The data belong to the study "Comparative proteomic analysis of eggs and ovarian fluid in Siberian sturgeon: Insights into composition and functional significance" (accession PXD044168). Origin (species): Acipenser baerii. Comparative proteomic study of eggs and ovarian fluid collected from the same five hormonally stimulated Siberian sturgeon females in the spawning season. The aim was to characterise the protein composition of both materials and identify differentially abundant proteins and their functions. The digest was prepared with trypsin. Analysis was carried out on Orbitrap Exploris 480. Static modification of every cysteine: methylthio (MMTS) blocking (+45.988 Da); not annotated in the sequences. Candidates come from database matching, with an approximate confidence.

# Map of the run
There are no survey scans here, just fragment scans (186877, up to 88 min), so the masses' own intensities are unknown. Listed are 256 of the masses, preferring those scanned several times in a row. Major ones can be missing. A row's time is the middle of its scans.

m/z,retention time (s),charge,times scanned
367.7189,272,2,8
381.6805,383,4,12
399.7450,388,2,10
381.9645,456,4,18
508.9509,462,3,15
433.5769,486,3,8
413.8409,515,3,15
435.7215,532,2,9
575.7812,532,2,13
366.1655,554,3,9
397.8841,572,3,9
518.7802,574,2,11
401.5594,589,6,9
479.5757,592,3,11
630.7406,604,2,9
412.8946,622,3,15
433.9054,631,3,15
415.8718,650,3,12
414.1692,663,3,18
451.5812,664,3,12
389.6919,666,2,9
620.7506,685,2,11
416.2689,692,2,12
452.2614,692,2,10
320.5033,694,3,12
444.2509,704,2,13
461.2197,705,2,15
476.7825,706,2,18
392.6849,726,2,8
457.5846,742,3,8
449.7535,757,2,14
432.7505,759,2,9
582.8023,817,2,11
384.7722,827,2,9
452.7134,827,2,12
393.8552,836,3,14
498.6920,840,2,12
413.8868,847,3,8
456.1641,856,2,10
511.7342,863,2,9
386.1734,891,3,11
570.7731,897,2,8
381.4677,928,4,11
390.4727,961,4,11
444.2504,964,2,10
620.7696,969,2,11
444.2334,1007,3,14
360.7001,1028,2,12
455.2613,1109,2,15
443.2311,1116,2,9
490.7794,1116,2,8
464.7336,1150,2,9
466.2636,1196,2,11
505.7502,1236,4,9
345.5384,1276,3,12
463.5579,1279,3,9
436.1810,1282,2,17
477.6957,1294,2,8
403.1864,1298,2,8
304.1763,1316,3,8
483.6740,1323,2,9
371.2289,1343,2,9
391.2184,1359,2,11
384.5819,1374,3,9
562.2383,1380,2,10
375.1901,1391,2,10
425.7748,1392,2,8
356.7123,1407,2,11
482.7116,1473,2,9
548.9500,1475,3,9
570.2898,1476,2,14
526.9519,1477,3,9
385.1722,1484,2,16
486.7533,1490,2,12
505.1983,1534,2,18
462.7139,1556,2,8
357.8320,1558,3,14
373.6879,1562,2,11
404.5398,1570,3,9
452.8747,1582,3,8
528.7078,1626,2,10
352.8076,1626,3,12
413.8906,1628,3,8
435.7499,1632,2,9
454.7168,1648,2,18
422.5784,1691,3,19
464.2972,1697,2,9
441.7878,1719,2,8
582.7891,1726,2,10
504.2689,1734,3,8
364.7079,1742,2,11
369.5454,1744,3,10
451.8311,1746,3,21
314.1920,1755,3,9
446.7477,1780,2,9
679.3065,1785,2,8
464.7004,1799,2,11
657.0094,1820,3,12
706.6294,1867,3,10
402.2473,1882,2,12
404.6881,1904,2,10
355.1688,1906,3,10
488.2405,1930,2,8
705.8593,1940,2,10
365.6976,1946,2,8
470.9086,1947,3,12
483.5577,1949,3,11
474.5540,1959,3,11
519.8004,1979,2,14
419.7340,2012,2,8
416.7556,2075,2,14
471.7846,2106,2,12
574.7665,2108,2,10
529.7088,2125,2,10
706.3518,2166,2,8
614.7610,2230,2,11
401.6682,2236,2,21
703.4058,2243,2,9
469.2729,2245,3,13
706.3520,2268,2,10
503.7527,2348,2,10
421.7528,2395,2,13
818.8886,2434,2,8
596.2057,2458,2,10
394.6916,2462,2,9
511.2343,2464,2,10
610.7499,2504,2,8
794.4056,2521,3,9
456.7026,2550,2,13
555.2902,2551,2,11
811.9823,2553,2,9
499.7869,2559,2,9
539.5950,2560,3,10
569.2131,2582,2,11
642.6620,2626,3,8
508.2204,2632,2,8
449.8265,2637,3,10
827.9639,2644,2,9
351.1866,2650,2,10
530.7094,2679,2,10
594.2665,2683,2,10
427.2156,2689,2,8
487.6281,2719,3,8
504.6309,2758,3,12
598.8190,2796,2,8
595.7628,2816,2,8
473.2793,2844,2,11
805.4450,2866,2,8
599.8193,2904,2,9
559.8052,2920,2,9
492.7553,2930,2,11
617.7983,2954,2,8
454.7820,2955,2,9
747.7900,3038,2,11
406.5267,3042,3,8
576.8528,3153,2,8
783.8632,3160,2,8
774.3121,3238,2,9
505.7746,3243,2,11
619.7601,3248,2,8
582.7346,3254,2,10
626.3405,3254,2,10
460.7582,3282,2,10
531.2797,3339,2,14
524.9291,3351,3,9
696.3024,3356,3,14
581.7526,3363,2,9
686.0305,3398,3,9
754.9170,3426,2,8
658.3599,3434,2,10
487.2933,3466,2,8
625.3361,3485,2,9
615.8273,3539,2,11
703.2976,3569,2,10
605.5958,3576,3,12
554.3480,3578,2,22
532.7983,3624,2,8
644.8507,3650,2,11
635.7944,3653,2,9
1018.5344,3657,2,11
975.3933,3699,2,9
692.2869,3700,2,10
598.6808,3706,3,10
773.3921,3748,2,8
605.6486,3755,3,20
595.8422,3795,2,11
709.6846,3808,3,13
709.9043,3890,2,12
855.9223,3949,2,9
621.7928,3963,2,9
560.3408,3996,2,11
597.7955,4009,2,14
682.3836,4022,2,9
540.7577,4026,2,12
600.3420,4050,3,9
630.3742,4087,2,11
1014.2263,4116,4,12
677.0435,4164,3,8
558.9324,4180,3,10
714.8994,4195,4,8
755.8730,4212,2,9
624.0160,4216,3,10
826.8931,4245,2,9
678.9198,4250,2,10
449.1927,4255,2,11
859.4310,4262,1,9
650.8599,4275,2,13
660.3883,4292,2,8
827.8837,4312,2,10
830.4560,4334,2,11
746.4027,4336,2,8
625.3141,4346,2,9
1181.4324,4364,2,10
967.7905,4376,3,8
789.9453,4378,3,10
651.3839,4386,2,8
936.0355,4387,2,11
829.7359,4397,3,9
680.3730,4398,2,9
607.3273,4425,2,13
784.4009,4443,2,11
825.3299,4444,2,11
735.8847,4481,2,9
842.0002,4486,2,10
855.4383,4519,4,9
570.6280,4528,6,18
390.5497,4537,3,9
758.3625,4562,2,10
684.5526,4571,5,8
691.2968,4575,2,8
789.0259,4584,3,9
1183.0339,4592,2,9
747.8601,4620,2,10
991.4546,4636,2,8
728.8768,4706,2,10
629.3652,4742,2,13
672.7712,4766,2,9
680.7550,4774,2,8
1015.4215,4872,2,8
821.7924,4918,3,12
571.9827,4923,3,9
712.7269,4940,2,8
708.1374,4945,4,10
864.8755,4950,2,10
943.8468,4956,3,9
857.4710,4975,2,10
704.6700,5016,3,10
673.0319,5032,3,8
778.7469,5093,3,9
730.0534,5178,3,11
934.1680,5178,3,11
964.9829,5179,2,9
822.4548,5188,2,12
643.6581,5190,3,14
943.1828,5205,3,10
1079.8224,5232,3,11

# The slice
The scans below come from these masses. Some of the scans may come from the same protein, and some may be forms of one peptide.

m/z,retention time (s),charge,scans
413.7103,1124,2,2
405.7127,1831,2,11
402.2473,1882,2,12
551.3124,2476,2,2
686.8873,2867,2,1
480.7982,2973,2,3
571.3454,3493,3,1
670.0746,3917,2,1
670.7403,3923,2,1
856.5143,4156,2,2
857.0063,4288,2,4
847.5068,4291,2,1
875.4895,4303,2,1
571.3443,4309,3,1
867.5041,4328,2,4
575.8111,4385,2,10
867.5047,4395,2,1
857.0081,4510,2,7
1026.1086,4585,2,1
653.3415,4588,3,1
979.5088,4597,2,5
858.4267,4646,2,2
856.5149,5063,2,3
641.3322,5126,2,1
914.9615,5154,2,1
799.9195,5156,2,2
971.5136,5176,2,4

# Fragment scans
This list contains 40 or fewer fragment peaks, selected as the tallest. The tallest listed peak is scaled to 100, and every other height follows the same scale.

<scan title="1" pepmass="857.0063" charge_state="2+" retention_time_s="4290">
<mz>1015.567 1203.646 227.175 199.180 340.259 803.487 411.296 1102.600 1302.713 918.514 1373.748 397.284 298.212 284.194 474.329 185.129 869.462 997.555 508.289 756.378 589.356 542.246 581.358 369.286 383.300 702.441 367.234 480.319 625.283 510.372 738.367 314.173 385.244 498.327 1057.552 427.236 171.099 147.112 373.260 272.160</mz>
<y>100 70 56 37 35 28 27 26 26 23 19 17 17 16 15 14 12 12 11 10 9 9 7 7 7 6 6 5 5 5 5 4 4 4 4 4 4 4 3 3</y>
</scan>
What it could be:
1. IILAVTSPN(deam)TIDTLIK | secure
From: Vitellogenin (E1AW13, Acipenser baerii)
Explained peaks: 1015.567 y9, 1203.646 y11, 227.175 b2, 199.180 a2, 340.259 b3, 803.487 y7, 411.296 b4, 1102.600 y10, 1302.713 y12, 918.514 y8, 1373.748 y13, 397.284 int. ILAV, 298.212 int. ILA, 474.329 y4, 185.129 int. LA, 997.555 y9-H2O, 508.289 y9^2, 589.356 y5, 542.246 int. PN(deam)TID, 383.300 a4, 702.441 y6, 385.244 int. LAVT, 147.112 y1, 272.160 int. AVT

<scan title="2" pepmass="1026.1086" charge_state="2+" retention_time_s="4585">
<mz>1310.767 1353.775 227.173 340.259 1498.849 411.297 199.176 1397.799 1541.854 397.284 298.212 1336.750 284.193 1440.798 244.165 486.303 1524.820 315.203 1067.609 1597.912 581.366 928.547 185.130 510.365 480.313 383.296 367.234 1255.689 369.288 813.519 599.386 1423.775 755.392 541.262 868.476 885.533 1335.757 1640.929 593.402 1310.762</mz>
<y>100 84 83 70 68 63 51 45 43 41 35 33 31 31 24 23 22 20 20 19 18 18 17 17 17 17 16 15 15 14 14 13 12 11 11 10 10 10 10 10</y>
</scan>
Against scan 1, the neutral mass is about 338.20 Da heavier. The peaks in common include that scan's b2, b3 and b4. Shifted by that mass: scan 1's y9 to 1353.775 (y12 here), y10 to 1440.798 (y13 here), y11 to 1541.854 (y14 here), y12 to 1640.929 (y15 here).
What it could be:
1. IILAVTSPNTIDTLIK(carb)APK | probable
From: Vitellogenin (E1AW13, Acipenser baerii)
Explained peaks: 1353.775 y12, 227.173 b2, 340.259 b3, 411.297 b4, 1541.854 y14, 397.284 int. ILAV, 298.212 int. ILA, 1336.750 y12-NH3, 1440.798 y13, 244.165 y2, 486.303 y4, 1524.820 y14-NH3, 315.203 y3, 928.547 y8, 185.130 int. LA, 510.365 b5, 813.519 y7, 599.386 y5, 1423.775 y13-NH3, 541.262 int. PNTID, 1335.757 y12-H2O, 1640.929 y15, 593.402 b6-H2O

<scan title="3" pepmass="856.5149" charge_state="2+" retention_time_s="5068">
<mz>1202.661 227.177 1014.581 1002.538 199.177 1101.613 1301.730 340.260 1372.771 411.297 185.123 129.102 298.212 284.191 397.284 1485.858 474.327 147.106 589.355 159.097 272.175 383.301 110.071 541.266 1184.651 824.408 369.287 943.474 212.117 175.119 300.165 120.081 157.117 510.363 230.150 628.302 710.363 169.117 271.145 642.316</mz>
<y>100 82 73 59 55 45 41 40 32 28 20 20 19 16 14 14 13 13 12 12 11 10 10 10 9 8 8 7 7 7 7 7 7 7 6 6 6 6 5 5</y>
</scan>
Against scan 1, this peptide measures about 0.98 Da lighter. The peaks in common include scan 1's b2, b3, b4, y4 and y5. Moved by the same mass: that scan's y9 to 1014.581, y10 to 1101.613, y11 to 1202.661, y12 to 1301.730, y13 to 1372.771.
What it could be:
1. IILAVTSPNTIDTLIK | secure
From: Vitellogenin (E1AW13, Acipenser baerii)
Explained peaks: 1202.661 y11, 227.177 b2, 1014.581 y9, 199.177 a2, 1101.613 y10, 1301.730 y12, 340.260 b3, 1372.771 y13, 411.297 b4, 129.102 y1-H2O, 298.212 int. ILA, 397.284 int. ILAV, 1485.858 y14, 474.327 y4, 589.355 y5, 383.301 a4, 1184.651 y11-H2O, 510.363 b5

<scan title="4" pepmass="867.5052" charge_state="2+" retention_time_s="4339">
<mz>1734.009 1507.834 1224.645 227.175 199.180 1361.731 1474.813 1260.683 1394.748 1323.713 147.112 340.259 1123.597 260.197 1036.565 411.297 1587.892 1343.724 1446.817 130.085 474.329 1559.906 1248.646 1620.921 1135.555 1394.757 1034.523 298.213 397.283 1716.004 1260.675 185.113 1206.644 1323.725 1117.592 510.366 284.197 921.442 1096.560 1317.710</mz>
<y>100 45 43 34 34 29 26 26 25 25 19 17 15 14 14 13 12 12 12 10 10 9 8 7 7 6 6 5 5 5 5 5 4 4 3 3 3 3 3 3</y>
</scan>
Relative to scan 3, this peptide measures about 21.98 Da heavier. Recurring here: scan 3's b2, b3, b4, b5 and y4. Shifted by that mass: scan 3's y9 to 1036.565, y10 to 1123.597, y11 to 1224.645, y12 to 1323.713, y13 to 1394.748.
What it could be:
1. IILAVTSPNTIDTLIK and a sodium ion in place of a proton (+21.982 Da), position not fixed by the fragments | probable
From: Vitellogenin (E1AW13, Acipenser baerii)
Explained peaks: 1734.009 parent, 1507.834 y14, 1224.645 y11, 227.175 b2, 199.180 a2, 1361.731 b13, 1474.813 b14, 1260.683 b12, 1394.748 y13, 1323.713 y12, 147.112 y1, 340.259 b3, 1123.597 y10, 260.197 y2, 1036.565 y9, 411.297 b4, 1587.892 b15, 1343.724 b13-H2O, 1446.817 a14, 130.085 y1-NH3, 474.329 y4, 1559.906 a15, 1620.921 y15, 298.213 int. ILA, 397.283 int. ILAV, 1206.644 y11-H2O, 510.366 b5, 284.197 int. LAV

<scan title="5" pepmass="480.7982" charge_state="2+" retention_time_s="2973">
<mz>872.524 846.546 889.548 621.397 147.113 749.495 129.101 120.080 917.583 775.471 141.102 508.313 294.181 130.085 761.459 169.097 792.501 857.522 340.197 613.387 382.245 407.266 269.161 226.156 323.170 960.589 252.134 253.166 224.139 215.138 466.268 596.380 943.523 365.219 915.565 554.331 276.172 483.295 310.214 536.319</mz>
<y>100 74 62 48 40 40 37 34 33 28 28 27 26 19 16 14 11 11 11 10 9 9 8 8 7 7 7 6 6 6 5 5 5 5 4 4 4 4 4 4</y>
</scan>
What it could be:
1. APK(carb)ITLFK | uncertain
2. APK(carb)LTLFK | uncertain
Mass alone cannot separate the I and L versions.
From: Vitellogenin (E1AW13, Acipenser baerii)
Explained peaks for the first candidate: 872.524 y7-NH3, 889.548 y7, 621.397 y5, 147.113 y1, 129.101 y1-H2O, 120.080 immonium F, 775.471 y6-NH3, 141.102 a2, 508.313 y4, 294.181 y2, 130.085 y1-NH3, 169.097 b2, 792.501 y6, 340.197 b3, 382.245 int. PK(carb)I, 407.266 y3, 269.161 int. PK(carb), 323.170 b3-NH3, 960.589 parent, 215.138 int. IT, 596.380 int. PK(carb)ITL, 554.331 b5, 276.172 y2-H2O, 483.295 int. PK(carb)IT, 536.319 b5-H2O

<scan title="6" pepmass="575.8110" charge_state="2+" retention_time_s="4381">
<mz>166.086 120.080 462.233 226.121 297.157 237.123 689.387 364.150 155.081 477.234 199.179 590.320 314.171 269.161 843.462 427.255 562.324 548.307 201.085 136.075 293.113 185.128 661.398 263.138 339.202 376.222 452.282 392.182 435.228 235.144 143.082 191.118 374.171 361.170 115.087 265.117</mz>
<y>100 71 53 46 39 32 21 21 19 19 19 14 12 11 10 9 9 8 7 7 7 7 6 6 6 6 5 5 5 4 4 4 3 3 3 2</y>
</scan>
What it could be:
1. ILAEYVPGAAF | secure
From: Vitellogenin (E1AW13, Acipenser baerii)
Explained peaks: 166.086 y1, 120.080 immonium F, 462.233 y5, 297.157 int. PGAA, 237.123 y2, 689.387 b6, 364.150 int. AEY, 155.081 int. PG, 477.234 int. LAEY, 199.179 a2, 590.320 b5, 314.171 int. LAE, 843.462 b8, 427.255 b4, 562.324 a5, 201.085 int. AE, 136.075 immonium Y, 293.113 int. EY, 185.128 int. LA, 263.138 int. YV, 392.182 int. EYV, 235.144 int. YV-CO, 143.082 int. AA, 374.171 int. EYV-H2O, 115.087 int. AA-CO, 265.117 int. EY-CO

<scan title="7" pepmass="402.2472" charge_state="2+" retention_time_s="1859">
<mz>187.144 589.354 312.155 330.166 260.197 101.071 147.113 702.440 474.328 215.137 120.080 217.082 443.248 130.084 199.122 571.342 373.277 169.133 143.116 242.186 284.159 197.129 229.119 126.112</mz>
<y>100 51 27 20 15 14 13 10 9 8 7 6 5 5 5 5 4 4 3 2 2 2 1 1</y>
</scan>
Compared with scan 1, the neutral mass is about 909.52 Da lighter. Shared peaks include that scan's y1, y4, y5 and y6.
What it could be:
1. TIDTLIK | secure
From: Vitellogenin (E1AW13, Acipenser baerii)
Explained peaks: 187.144 a2, 589.354 y5, 312.155 b3-H2O, 330.166 b3, 260.197 y2, 147.113 y1, 702.440 y6, 474.328 y4, 215.137 b2, 217.082 int. DT, 443.248 int. IDTL, 130.084 y1-NH3, 571.342 y5-H2O, 373.277 y3, 242.186 y2-H2O, 197.129 b2-H2O, 229.119 int. ID

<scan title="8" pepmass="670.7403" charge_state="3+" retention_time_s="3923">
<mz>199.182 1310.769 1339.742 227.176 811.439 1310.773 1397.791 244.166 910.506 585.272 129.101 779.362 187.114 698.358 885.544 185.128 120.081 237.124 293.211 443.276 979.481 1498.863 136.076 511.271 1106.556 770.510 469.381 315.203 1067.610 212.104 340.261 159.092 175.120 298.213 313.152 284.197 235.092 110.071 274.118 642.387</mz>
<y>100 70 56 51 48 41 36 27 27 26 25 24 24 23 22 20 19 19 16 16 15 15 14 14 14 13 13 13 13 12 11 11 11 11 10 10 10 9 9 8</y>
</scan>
What it could be:
1. IILAVTSPNTIDTLIKAPK with an M+2 precursor | secure
From: Vitellogenin (E1AW13, Acipenser baerii)
Explained peaks: 199.182 a2, 1310.769 y12, 1339.742 b13, 227.176 b2, 1397.791 y13, 244.166 y2, 129.101 y1-H2O, 885.544 y8, 185.128 int. LA, 443.276 y8^2, 1498.863 y14, 770.510 y7, 315.203 y3, 212.104 int. PN, 340.261 b3, 298.213 int. ILA, 313.152 int. PNT, 284.197 int. LAV

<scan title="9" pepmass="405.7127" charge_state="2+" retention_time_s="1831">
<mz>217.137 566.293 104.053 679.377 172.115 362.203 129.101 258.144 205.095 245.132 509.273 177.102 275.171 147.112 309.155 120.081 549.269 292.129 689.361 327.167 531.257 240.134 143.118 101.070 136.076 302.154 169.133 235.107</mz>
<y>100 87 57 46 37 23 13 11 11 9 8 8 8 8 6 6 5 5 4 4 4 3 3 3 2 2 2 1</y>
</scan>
What it could be:
1. MLGFSQK | secure
From: Vitellogenin (E1AW13, Acipenser baerii)
Explained peaks: 217.137 a2, 566.293 y5, 104.053 immonium M, 679.377 y6, 362.203 y3, 129.101 y1-H2O, 258.144 y2-NH3, 245.132 b2, 509.273 y4, 275.171 y2, 147.112 y1, 120.081 immonium F, 549.269 y5-NH3, 292.129 int. GFS, 101.070 immonium Q, 302.154 b3, 235.107 int. FS

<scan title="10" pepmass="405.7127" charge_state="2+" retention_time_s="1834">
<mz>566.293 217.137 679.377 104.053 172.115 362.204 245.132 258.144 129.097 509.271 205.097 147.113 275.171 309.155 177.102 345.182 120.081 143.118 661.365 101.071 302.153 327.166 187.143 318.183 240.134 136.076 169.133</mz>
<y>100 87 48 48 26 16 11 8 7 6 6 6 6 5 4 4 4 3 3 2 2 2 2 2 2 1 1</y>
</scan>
The same precursor as scan 9 and at about the same time. The peaks in common include scan 9's b2, b3, y1, y2, y3, y4, y5 and y6.
What it could be:
1. MLGFSQK | secure
From: Vitellogenin (E1AW13, Acipenser baerii)
Explained peaks: 566.293 y5, 217.137 a2, 679.377 y6, 104.053 immonium M, 362.204 y3, 245.132 b2, 258.144 y2-NH3, 509.271 y4, 205.097 int. GF, 147.113 y1, 275.171 y2, 177.102 int. GF-CO, 120.081 immonium F, 661.365 y6-H2O, 101.071 immonium Q, 302.153 b3, 318.183 int. LGF

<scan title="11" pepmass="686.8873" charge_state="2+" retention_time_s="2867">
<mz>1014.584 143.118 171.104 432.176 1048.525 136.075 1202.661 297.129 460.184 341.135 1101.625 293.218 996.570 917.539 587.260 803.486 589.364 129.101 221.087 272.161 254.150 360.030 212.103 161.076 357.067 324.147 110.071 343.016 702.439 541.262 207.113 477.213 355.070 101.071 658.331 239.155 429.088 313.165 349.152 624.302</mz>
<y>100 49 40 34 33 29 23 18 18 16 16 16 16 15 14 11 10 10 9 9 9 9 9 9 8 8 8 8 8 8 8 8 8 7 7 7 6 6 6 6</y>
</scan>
Against scan 3, the neutral mass is about 339.26 Da lighter. The peaks in common include that scan's y5, y9, y10 and y11.
What it could be:
1. AVTSPNTIDTLIK | secure
From: Vitellogenin (E1AW13, Acipenser baerii)
Explained peaks: 1014.584 y9, 143.118 a2, 1202.661 y11, 1101.625 y10, 996.570 y9-H2O, 917.539 y8, 803.486 y7, 589.364 y5, 129.101 y1-H2O, 272.161 b3, 254.150 b3-H2O, 212.103 int. PN, 702.439 y6, 541.262 int. PNTID

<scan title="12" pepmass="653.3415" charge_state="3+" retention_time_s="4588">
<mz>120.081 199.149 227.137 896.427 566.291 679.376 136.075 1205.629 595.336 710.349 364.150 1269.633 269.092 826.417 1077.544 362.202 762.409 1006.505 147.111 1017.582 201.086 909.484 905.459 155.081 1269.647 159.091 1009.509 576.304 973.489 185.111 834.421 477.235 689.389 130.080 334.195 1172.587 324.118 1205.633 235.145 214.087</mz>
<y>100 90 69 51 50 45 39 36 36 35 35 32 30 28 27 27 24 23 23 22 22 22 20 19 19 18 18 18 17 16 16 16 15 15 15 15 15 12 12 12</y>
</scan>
Against scan 6, this peptide measures about 807.40 Da heavier. Shared peaks include that scan's b6. Shifted by that mass: that scan's y1 to 973.489 (y8 here), y5 to 1269.633 (y12 here).
What it could be:
1. ILAEYVPGAAFM(ox)LGFSQK | probable
From: Vitellogenin (E1AW13, Acipenser baerii)
Explained peaks: 120.081 immonium F, 566.291 y5, 679.376 y6, 136.075 immonium Y, 364.150 int. AEY, 1269.633 y12, 826.417 y7, 362.202 y3, 147.111 y1, 909.484 y8-CH4SO, 973.489 y8, 477.235 int. LAEY, 689.389 b6, 1172.587 y11, 1205.633 y12-CH4SO

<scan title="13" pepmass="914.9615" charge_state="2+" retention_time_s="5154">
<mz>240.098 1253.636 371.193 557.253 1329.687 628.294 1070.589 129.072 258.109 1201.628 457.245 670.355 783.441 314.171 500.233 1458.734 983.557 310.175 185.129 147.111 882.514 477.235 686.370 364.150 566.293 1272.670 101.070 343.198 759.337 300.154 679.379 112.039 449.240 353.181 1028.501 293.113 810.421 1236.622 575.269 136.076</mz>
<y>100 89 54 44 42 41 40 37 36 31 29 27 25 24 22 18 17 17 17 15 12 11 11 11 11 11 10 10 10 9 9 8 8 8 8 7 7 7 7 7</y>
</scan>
Relative to scan 9, the neutral mass is about 1018.50 Da heavier. Shared peaks include scan 9's y1, y5 and y6.
What it could be:
1. LAEYVPGAAFMLGFSQK | probable
From: Vitellogenin (E1AW13, Acipenser baerii)
Explained peaks: 1253.636 y12, 314.171 b3, 185.129 b2, 147.111 y1, 477.235 b4, 364.150 int. AEY, 566.293 y5, 101.070 immonium Q, 679.379 y6, 449.240 a4, 810.421 y7, 1236.622 y12-NH3, 575.269 int. PGAAFM, 136.076 immonium Y

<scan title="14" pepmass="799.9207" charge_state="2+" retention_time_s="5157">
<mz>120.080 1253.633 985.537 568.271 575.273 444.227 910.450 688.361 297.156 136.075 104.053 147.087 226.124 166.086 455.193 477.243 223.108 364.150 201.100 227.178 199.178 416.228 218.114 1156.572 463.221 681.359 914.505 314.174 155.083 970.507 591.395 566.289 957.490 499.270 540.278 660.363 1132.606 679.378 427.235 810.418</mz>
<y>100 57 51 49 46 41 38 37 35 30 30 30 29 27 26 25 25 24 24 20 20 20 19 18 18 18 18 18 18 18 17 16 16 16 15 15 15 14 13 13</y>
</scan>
What it could be:
1. ILAEYVPGAAFMLGF | secure
From: Vitellogenin (E1AW13, Acipenser baerii)
Explained peaks: 120.080 immonium F, 985.537 b10, 444.227 int. PGAAF, 910.450 y9, 297.156 int. PGAA, 136.075 immonium Y, 104.053 immonium M, 166.086 y1, 223.108 y2, 364.150 int. AEY, 227.178 b2, 199.178 a2, 463.221 int. AEYV, 914.505 b9, 314.174 int. LAE, 1132.606 b11

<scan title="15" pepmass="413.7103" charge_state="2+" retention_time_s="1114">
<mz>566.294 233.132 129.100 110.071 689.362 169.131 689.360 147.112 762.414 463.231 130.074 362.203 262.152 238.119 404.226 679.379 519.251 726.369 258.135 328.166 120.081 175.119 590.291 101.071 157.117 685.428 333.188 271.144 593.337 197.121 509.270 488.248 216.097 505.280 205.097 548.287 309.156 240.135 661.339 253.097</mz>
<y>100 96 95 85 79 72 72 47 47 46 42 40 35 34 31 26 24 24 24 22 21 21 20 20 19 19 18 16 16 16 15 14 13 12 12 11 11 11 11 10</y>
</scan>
Relative to scan 9, this peptide measures about 16.00 Da heavier. Recurring here: that scan's y1, y3, y4, y5 and y6.
What it could be:
1. M(ox)LGFSQK | secure
From: Vitellogenin (E1AW13, Acipenser baerii)
Explained peaks: 566.294 y5, 233.132 a2, 147.112 y1, 362.203 y3, 679.379 y6, 120.081 immonium F, 101.071 immonium Q, 509.270 y4, 488.248 b5-CH4SO, 548.287 y5-H2O

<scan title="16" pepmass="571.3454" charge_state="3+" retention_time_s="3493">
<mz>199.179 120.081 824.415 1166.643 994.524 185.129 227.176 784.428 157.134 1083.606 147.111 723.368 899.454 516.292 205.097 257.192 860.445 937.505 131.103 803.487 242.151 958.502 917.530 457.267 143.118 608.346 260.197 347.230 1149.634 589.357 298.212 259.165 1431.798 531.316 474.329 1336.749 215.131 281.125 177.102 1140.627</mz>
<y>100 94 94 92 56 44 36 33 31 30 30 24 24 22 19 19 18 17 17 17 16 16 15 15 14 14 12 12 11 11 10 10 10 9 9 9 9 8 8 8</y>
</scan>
The same neutral mass as scan 3, in a different charge state, but 26 min earlier. The peaks in common include scan 3's b2, y4 and y5.
What it could be:
1. IILAVTSPNTIDTLIK | probable
From: Vitellogenin (E1AW13, Acipenser baerii)
Explained peaks: 199.179 a2, 227.176 b2, 1083.606 y10-H2O, 147.111 y1, 803.487 y7, 917.530 y8, 260.197 y2, 589.357 y5, 298.212 int. ILA, 474.329 y4
Likely co-fragmented peptide: FGITDNFSLK (2+), giving 205.097 b2, 347.230 y3, 723.368 y6, 824.415 y7, 937.505 y8, 994.524 y9

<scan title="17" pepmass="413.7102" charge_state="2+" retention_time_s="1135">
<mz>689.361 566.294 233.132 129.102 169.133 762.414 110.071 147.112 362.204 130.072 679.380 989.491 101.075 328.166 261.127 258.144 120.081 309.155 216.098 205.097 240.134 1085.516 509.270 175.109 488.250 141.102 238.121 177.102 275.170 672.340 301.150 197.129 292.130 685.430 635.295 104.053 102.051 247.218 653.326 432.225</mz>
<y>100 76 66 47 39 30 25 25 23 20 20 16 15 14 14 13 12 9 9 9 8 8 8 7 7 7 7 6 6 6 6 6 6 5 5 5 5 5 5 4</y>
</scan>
The same precursor as scan 15 and at about the same time. Shared peaks include that scan's y1, y3, y4, y5 and y6.
What it could be:
1. M(ox)LGFSQK | secure
From: Vitellogenin (E1AW13, Acipenser baerii)
Explained peaks: 566.294 y5, 233.132 a2, 129.102 y1-H2O, 147.112 y1, 362.204 y3, 679.380 y6, 261.127 b2, 258.144 y2-NH3, 120.081 immonium F, 509.270 y4, 488.250 b5-CH4SO, 275.170 y2, 197.129 b2-CH4SO, 292.130 int. GFS, 104.053 immonium M

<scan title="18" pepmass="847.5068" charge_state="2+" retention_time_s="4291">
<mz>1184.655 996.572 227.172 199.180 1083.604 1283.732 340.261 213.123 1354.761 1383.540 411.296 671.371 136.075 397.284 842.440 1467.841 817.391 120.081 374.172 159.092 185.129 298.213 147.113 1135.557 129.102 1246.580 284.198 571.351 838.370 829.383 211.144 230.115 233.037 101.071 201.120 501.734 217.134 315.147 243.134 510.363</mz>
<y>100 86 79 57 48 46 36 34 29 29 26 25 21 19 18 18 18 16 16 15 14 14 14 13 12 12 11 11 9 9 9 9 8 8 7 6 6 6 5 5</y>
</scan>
What it could be:
1. IILAVTSPNTID(-h2o)TLIK | uncertain
2. IILAVTSPNTIDT(-h2o)LIK | outside chance
3. IILAVTSPNT(-h2o)IDTLIK | outside chance
The site of the modification is ambiguous.
From: Vitellogenin (E1AW13, Acipenser baerii)
Explained peaks for the first candidate: 1184.655 y11, 996.572 y9, 227.172 b2, 199.180 a2, 1083.604 y10, 1283.732 y12, 340.261 b3, 1354.761 y13, 411.296 b4, 397.284 int. ILAV, 1467.841 y14, 185.129 int. LA, 298.213 int. ILA, 147.113 y1, 129.102 y1-H2O, 284.198 int. LAV, 571.351 y5, 510.363 b5

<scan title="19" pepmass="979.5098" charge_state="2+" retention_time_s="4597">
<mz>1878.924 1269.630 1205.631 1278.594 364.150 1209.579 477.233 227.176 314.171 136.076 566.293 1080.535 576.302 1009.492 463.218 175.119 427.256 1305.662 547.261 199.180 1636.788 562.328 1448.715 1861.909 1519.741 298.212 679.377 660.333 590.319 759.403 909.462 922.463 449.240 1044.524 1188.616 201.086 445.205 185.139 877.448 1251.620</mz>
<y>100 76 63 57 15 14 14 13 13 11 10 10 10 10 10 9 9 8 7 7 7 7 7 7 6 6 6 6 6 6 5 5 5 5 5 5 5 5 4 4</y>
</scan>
Same neutral mass as scan 12, at another charge and at about the same time. Shared peaks include that scan's y5, y6 and y12.
What it could be:
1. ILAEYVPGAAFM(ox)LGFSQK | probable
From: Vitellogenin (E1AW13, Acipenser baerii)
Explained peaks: 1269.630 y12, 1205.631 y12-CH4SO, 364.150 int. AEY, 477.233 int. LAEY, 227.176 b2, 314.171 int. LAE, 136.076 immonium Y, 566.293 y5, 463.218 int. AEYV, 427.256 b4, 199.180 a2, 562.328 a5, 298.212 b3, 679.377 y6, 590.319 b5, 1044.524 y9, 1251.620 y12-H2O

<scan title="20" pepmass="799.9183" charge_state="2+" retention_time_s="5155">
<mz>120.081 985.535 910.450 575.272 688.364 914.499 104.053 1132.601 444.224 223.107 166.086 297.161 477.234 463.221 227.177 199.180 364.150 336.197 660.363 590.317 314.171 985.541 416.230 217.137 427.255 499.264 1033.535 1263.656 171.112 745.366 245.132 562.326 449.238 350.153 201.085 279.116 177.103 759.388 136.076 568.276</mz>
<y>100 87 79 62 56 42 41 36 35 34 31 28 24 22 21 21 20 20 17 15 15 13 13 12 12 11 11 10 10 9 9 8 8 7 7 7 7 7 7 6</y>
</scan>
Same precursor as scan 14 and at about the same time. The peaks in common include that scan's b2, b9, b10, b11, y1, y2 and y9.
What it could be:
1. ILAEYVPGAAFMLGF | secure
From: Vitellogenin (E1AW13, Acipenser baerii)
Explained peaks: 120.081 immonium F, 985.535 b10, 910.450 y9, 914.499 b9, 104.053 immonium M, 1132.601 b11, 444.224 int. PGAAF, 223.107 y2, 166.086 y1, 477.234 int. LAEY, 463.221 int. AEYV, 227.177 b2, 199.180 a2, 364.150 int. AEY, 590.317 b5, 314.171 int. LAE, 217.137 int. ML-CO, 427.255 b4, 1263.656 b12, 171.112 int. LG, 245.132 int. ML, 562.326 a5, 350.153 int. AFM, 279.116 int. FM, 136.076 immonium Y

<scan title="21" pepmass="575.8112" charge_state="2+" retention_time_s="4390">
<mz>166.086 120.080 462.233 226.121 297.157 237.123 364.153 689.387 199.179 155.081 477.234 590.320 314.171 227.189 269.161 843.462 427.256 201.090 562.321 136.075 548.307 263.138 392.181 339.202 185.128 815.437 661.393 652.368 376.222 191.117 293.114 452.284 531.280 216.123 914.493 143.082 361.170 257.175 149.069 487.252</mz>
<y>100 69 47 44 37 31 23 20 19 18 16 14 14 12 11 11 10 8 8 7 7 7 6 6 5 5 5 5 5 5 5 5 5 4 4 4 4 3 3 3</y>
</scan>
Same precursor as scan 6 and at about the same time. The peaks in common include scan 6's b4, b5, b6, b8, y1, y2 and y5.
What it could be:
1. ILAEYVPGAAF | secure
From: Vitellogenin (E1AW13, Acipenser baerii)
Explained peaks: 166.086 y1, 120.080 immonium F, 462.233 y5, 297.157 int. PGAA, 237.123 y2, 364.153 int. AEY, 689.387 b6, 199.179 a2, 155.081 int. PG, 477.234 int. LAEY, 590.320 b5, 314.171 int. LAE, 843.462 b8, 427.256 b4, 562.321 a5, 136.075 immonium Y, 263.138 int. YV, 392.181 int. EYV, 185.128 int. LA, 661.393 a6, 293.114 int. EY, 914.493 b9, 143.082 int. AA

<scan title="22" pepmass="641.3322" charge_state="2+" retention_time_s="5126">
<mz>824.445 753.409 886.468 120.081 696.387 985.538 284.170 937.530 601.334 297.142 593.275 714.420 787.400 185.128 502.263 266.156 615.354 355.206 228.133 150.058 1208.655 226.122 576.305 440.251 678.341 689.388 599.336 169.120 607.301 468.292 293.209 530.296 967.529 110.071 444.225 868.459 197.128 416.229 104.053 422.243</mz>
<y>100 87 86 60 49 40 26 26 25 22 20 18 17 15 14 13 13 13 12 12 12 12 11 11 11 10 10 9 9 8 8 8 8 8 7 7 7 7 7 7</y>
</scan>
Against scan 12, this peptide measures about 676.35 Da lighter. The peaks in common include that scan's b6. Moved by the same mass: scan 12's y7 to 150.058 (y1 here), y12 to 593.275 (y6 here).
What it could be:
1. ILAEYVPGAAFM | favoured
From: Vitellogenin (E1AW13, Acipenser baerii), if the peptide is right
Explained peaks: 120.081 immonium F, 985.538 b10, 593.275 y6, 150.058 y1, 689.388 b6, 967.529 b10-H2O, 104.053 immonium M

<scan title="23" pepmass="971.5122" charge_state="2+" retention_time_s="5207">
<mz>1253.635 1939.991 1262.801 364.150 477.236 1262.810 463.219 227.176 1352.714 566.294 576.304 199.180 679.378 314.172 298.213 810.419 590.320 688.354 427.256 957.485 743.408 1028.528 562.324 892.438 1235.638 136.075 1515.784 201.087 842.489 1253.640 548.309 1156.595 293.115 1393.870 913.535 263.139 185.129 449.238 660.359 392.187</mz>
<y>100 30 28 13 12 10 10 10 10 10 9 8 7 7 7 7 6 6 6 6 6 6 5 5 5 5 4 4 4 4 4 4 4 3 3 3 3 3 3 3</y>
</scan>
Relative to scan 12, the neutral mass is about 15.99 Da lighter. Recurring here: scan 12's y5 and y6. Moved by the same mass: that scan's y7 to 810.419, y8 to 957.485, y12 to 1253.635.
What it could be:
1. ILAEYVPGAAFMLGFSQK | secure
From: Vitellogenin (E1AW13, Acipenser baerii)
Explained peaks: 1253.635 y12, 364.150 int. AEY, 477.236 int. LAEY, 463.219 int. AEYV, 227.176 b2, 1352.714 y13, 566.294 y5, 199.180 a2, 679.378 y6, 314.172 int. LAE, 298.213 b3, 810.419 y7, 590.320 b5, 427.256 b4, 957.485 y8, 1028.528 y9, 562.324 a5, 136.075 immonium Y, 201.087 int. AE, 293.115 int. EY, 263.139 int. YV, 185.129 int. LA

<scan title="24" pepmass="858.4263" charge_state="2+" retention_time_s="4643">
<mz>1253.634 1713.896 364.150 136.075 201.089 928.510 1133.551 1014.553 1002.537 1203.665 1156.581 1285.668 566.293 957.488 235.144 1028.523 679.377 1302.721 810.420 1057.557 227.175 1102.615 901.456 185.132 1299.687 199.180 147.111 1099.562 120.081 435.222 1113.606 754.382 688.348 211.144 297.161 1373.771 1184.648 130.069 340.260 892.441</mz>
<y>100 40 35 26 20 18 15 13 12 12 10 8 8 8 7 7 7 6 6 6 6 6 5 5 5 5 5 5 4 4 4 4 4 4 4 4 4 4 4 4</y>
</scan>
Against scan 13, the neutral mass is about 113.07 Da lighter. Shared peaks include scan 13's y1, y5, y6, y7 and y12.
What it could be:
1. AEYVPGAAFMLGFSQK | secure
From: Vitellogenin (E1AW13, Acipenser baerii)
Explained peaks: 1253.634 y12, 364.150 b3, 136.075 immonium Y, 201.089 b2, 1156.581 y11, 566.293 y5, 957.488 y8, 1028.523 y9, 679.377 y6, 810.420 y7, 147.111 y1, 1099.562 y10, 120.081 immonium F

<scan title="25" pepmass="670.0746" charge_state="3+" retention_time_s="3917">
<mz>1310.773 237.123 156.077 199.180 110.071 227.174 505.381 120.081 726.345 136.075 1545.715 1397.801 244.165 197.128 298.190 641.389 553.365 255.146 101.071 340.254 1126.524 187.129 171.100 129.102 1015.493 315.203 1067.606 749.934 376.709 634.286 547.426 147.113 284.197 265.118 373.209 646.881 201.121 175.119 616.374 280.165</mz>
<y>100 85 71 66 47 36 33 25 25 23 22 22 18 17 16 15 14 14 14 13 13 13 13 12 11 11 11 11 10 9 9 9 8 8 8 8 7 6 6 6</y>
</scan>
Compared with scan 2, this peptide measures about 43.00 Da lighter. Recurring here: scan 2's b2, b3, y2 and y3. Shifted by that mass: scan 2's y12 to 1310.773, y13 to 1397.801.
What it could be:
1. IILAVTSPNTIDTLIKAPK | probable
From: Vitellogenin (E1AW13, Acipenser baerii)
Explained peaks: 1310.773 y12, 199.180 a2, 227.174 b2, 1397.801 y13, 244.165 y2, 340.254 b3, 129.102 y1-H2O, 315.203 y3, 749.934 y14^2, 147.113 y1, 284.197 int. LAV, 646.881 y12-H2O^2

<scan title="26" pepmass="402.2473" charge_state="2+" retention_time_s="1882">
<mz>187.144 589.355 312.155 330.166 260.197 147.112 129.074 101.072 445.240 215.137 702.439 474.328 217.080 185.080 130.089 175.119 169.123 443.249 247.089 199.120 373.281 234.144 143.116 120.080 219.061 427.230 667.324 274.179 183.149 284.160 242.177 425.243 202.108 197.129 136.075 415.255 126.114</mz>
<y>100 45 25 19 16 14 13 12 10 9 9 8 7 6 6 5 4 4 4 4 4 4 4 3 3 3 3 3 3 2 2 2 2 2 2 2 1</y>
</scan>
The same precursor as scan 7 and at about the same time. Shared peaks include scan 7's b2, b3, y1, y2, y3, y4, y5 and y6.
What it could be:
1. TIDTLIK | secure
From: Vitellogenin (E1AW13, Acipenser baerii)
Explained peaks: 187.144 a2, 589.355 y5, 312.155 b3-H2O, 330.166 b3, 260.197 y2, 147.112 y1, 215.137 b2, 702.439 y6, 474.328 y4, 217.080 int. DT, 443.249 int. IDTL, 373.281 y3, 197.129 b2-H2O

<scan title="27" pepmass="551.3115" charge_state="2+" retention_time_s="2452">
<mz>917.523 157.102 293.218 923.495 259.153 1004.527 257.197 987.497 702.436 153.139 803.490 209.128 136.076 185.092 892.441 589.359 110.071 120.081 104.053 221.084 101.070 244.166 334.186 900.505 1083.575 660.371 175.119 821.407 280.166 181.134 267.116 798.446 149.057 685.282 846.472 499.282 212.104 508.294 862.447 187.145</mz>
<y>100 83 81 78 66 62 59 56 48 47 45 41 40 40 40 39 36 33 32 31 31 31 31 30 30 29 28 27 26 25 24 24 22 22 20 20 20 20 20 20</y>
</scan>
Compared with scan 11, this peptide measures about 271.15 Da lighter. Recurring here: scan 11's y5, y6, y7 and y8.
What it could be:
1. SPNTIDTLIK | probable
From: Vitellogenin (E1AW13, Acipenser baerii)
Explained peaks: 917.523 y8, 702.436 y6, 803.490 y7, 185.092 b2, 589.359 y5, 900.505 y8-NH3, 499.282 y9-NH3^2

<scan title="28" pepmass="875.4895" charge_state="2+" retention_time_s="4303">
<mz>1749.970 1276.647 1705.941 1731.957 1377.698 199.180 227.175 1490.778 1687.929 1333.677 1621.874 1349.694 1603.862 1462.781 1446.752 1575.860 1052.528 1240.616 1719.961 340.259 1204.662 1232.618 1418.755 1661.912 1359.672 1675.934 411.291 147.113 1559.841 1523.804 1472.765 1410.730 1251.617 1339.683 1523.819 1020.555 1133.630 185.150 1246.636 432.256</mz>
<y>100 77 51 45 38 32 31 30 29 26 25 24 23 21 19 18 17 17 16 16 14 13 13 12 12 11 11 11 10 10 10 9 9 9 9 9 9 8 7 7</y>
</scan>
Relative to scan 3, this peptide measures about 37.95 Da heavier. The peaks in common include that scan's b2, b3 and b4. Shifted by that mass: scan 3's y9 to 1052.528, y11 to 1240.616, y12 to 1339.683, y13 to 1410.730, y14 to 1523.804.
What it could be:
1. IILAVTSPNTIDTLIK with a calcium ion in place of two protons (+37.947 Da) (unlocalised) | probable
From: Vitellogenin (E1AW13, Acipenser baerii)
Explained peaks: 1749.970 parent, 1276.647 b12, 1377.698 b13, 199.180 a2, 227.175 b2, 1490.778 b14, 1349.694 a13, 1603.862 b15, 1462.781 a14, 1575.860 a15, 1052.528 y9, 1240.616 y11, 340.259 b3, 1359.672 b13-H2O, 411.291 b4, 147.113 y1, 1523.804 y14, 1472.765 b14-H2O, 1410.730 y13, 1339.683 y12

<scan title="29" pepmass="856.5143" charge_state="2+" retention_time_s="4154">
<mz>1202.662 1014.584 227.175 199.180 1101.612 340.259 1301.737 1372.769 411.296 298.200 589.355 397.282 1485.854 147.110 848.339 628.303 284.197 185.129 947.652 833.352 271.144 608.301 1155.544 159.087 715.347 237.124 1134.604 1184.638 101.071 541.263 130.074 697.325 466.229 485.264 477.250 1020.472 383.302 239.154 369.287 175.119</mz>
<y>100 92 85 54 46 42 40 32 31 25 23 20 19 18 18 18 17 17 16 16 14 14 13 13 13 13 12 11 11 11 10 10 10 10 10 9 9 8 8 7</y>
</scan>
The same neutral mass as scan 16, at another charge, but 11 min later. The peaks in common include that scan's b2, y1 and y5.
What it could be:
1. IILAVTSPNTIDTLIK | secure
From: Vitellogenin (E1AW13, Acipenser baerii)
Explained peaks: 1202.662 y11, 1014.584 y9, 227.175 b2, 199.180 a2, 1101.612 y10, 340.259 b3, 1301.737 y12, 1372.769 y13, 411.296 b4, 589.355 y5, 397.282 int. ILAV, 1485.854 y14, 147.110 y1, 284.197 int. LAV, 185.129 int. LA, 541.263 int. PNTID, 383.302 a4

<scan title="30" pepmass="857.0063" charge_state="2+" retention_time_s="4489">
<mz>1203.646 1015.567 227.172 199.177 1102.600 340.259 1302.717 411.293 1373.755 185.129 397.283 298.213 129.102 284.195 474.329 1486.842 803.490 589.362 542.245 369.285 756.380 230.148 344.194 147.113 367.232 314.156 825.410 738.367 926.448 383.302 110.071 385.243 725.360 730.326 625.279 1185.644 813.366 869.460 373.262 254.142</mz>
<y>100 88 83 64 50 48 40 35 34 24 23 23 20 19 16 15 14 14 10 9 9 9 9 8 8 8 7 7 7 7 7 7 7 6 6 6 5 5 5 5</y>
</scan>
Same precursor as scan 1, but 3 min later. Recurring here: that scan's y4, y5, y7, y9, y10, y11, y12 and y13.
What it could be:
1. IILAVTSPN(deam)TIDTLIK | secure
From: Vitellogenin (E1AW13, Acipenser baerii)
Explained peaks: 1203.646 y11, 1015.567 y9, 227.172 b2, 1102.600 y10, 340.259 b3, 1302.717 y12, 411.293 b4, 1373.755 y13, 185.129 int. LA, 397.283 int. ILAV, 298.213 int. ILA, 129.102 y1-H2O, 284.195 int. LAV, 474.329 y4, 1486.842 y14, 803.490 y7, 589.362 y5, 542.245 int. PN(deam)TID, 147.113 y1, 383.302 a4, 385.243 int. LAVT, 1185.644 y11-H2O

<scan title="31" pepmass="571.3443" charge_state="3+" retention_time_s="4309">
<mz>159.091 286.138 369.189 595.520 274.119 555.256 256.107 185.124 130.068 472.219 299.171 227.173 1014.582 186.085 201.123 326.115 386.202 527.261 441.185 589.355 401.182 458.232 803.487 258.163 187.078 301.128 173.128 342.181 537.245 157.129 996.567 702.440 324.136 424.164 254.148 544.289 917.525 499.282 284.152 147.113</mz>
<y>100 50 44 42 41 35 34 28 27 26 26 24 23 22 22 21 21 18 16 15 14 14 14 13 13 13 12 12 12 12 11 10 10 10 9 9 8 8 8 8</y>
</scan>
The same neutral mass as scan 29, at another charge, but 3 min later. Recurring here: that scan's b2, y1, y5 and y9.
What it could be:
1. IILAVTSPNTIDTLIK | probable
From: Vitellogenin (E1AW13, Acipenser baerii)
Explained peaks: 227.173 b2, 1014.582 y9, 589.355 y5, 803.487 y7, 996.567 y9-H2O, 702.440 y6, 917.525 y8, 499.282 y9-NH3^2, 147.113 y1

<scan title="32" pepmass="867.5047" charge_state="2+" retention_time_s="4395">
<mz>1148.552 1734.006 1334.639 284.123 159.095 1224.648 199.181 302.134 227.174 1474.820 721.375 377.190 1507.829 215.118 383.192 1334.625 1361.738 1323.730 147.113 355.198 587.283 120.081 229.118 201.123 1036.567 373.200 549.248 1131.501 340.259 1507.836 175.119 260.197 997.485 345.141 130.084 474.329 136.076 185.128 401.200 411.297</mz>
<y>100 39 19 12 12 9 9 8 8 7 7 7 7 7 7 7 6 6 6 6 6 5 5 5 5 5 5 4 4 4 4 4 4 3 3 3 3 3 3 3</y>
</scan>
The same precursor as scan 4. The peaks in common include that scan's b13, b14, y1, y2, y4, y9, y11 and y14.
What it could be:
1. IILAVTSPNTIDTLIK, carrying a sodium ion in place of a proton (+21.982 Da) at an undetermined site | probable
From: Vitellogenin (E1AW13, Acipenser baerii)
Explained peaks: 1734.006 parent, 1224.648 y11, 199.181 a2, 227.174 b2, 1474.820 b14, 1361.738 b13, 147.113 y1, 1036.567 y9, 340.259 b3, 1507.836 y14, 260.197 y2, 474.329 y4, 411.297 b4

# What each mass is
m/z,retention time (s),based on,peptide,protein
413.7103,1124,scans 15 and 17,M(ox)LGFSQK,Vitellogenin (E1AW13)
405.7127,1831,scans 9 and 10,MLGFSQK,Vitellogenin (E1AW13)
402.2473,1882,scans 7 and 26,TIDTLIK,Vitellogenin (E1AW13)
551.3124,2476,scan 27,SPNTIDTLIK,Vitellogenin (E1AW13)
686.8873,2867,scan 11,AVTSPNTIDTLIK,Vitellogenin (E1AW13)
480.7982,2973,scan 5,APK(carb)ITLFK (I or L uncertain),Vitellogenin (E1AW13)
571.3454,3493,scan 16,IILAVTSPNTIDTLIK,Vitellogenin (E1AW13)
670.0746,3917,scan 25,IILAVTSPNTIDTLIKAPK,Vitellogenin (E1AW13)
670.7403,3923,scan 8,IILAVTSPNTIDTLIKAPK with an M+2 precursor,Vitellogenin (E1AW13)
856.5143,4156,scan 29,IILAVTSPNTIDTLIK,Vitellogenin (E1AW13)
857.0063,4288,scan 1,IILAVTSPN(deam)TIDTLIK,Vitellogenin (E1AW13)
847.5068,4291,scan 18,IILAVTSPNTID(-h2o)TLIK (site uncertain),Vitellogenin (E1AW13)
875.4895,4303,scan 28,IILAVTSPNTIDTLIK with a calcium ion in place of two protons (+37.947 Da); the site is not settled,Vitellogenin (E1AW13)
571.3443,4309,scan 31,IILAVTSPNTIDTLIK,Vitellogenin (E1AW13)
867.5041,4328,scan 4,IILAVTSPNTIDTLIK with a sodium ion in place of a proton (+21.982 Da); the site is not settled,Vitellogenin (E1AW13)
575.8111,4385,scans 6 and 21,ILAEYVPGAAF,Vitellogenin (E1AW13)
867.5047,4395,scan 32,"IILAVTSPNTIDTLIK and a sodium ion in place of a proton (+21.982 Da), position not fixed by the fragments",Vitellogenin (E1AW13)
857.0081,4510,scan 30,IILAVTSPN(deam)TIDTLIK,Vitellogenin (E1AW13)
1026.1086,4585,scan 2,IILAVTSPNTIDTLIK(carb)APK,Vitellogenin (E1AW13)
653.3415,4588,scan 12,ILAEYVPGAAFM(ox)LGFSQK,Vitellogenin (E1AW13)
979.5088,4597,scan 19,ILAEYVPGAAFM(ox)LGFSQK,Vitellogenin (E1AW13)
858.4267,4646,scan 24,AEYVPGAAFMLGFSQK,Vitellogenin (E1AW13)
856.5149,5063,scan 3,IILAVTSPNTIDTLIK,Vitellogenin (E1AW13)
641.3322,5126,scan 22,ILAEYVPGAAFM (uncertain),"Vitellogenin (E1AW13), if the peptide is right"
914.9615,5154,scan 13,LAEYVPGAAFMLGFSQK,Vitellogenin (E1AW13)
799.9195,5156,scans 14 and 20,ILAEYVPGAAFMLGF,Vitellogenin (E1AW13)
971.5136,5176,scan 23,ILAEYVPGAAFMLGFSQK,Vitellogenin (E1AW13)

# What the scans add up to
- Scans 1, 2, 3, 4, 5, 6, 7, 8, 9, 10, 11, 12, 13, 14, 15, 16, 17, 18, 19, 20, 21, 23, 24, 25, 26, 27, 28, 29, 30, 31 and 32: 12 peptides of Vitellogenin (E1AW13, Acipenser baerii). These scans cover residues 1391-1408 and 1419-1442 of its 1669 residues. Scan 22 may belong here too.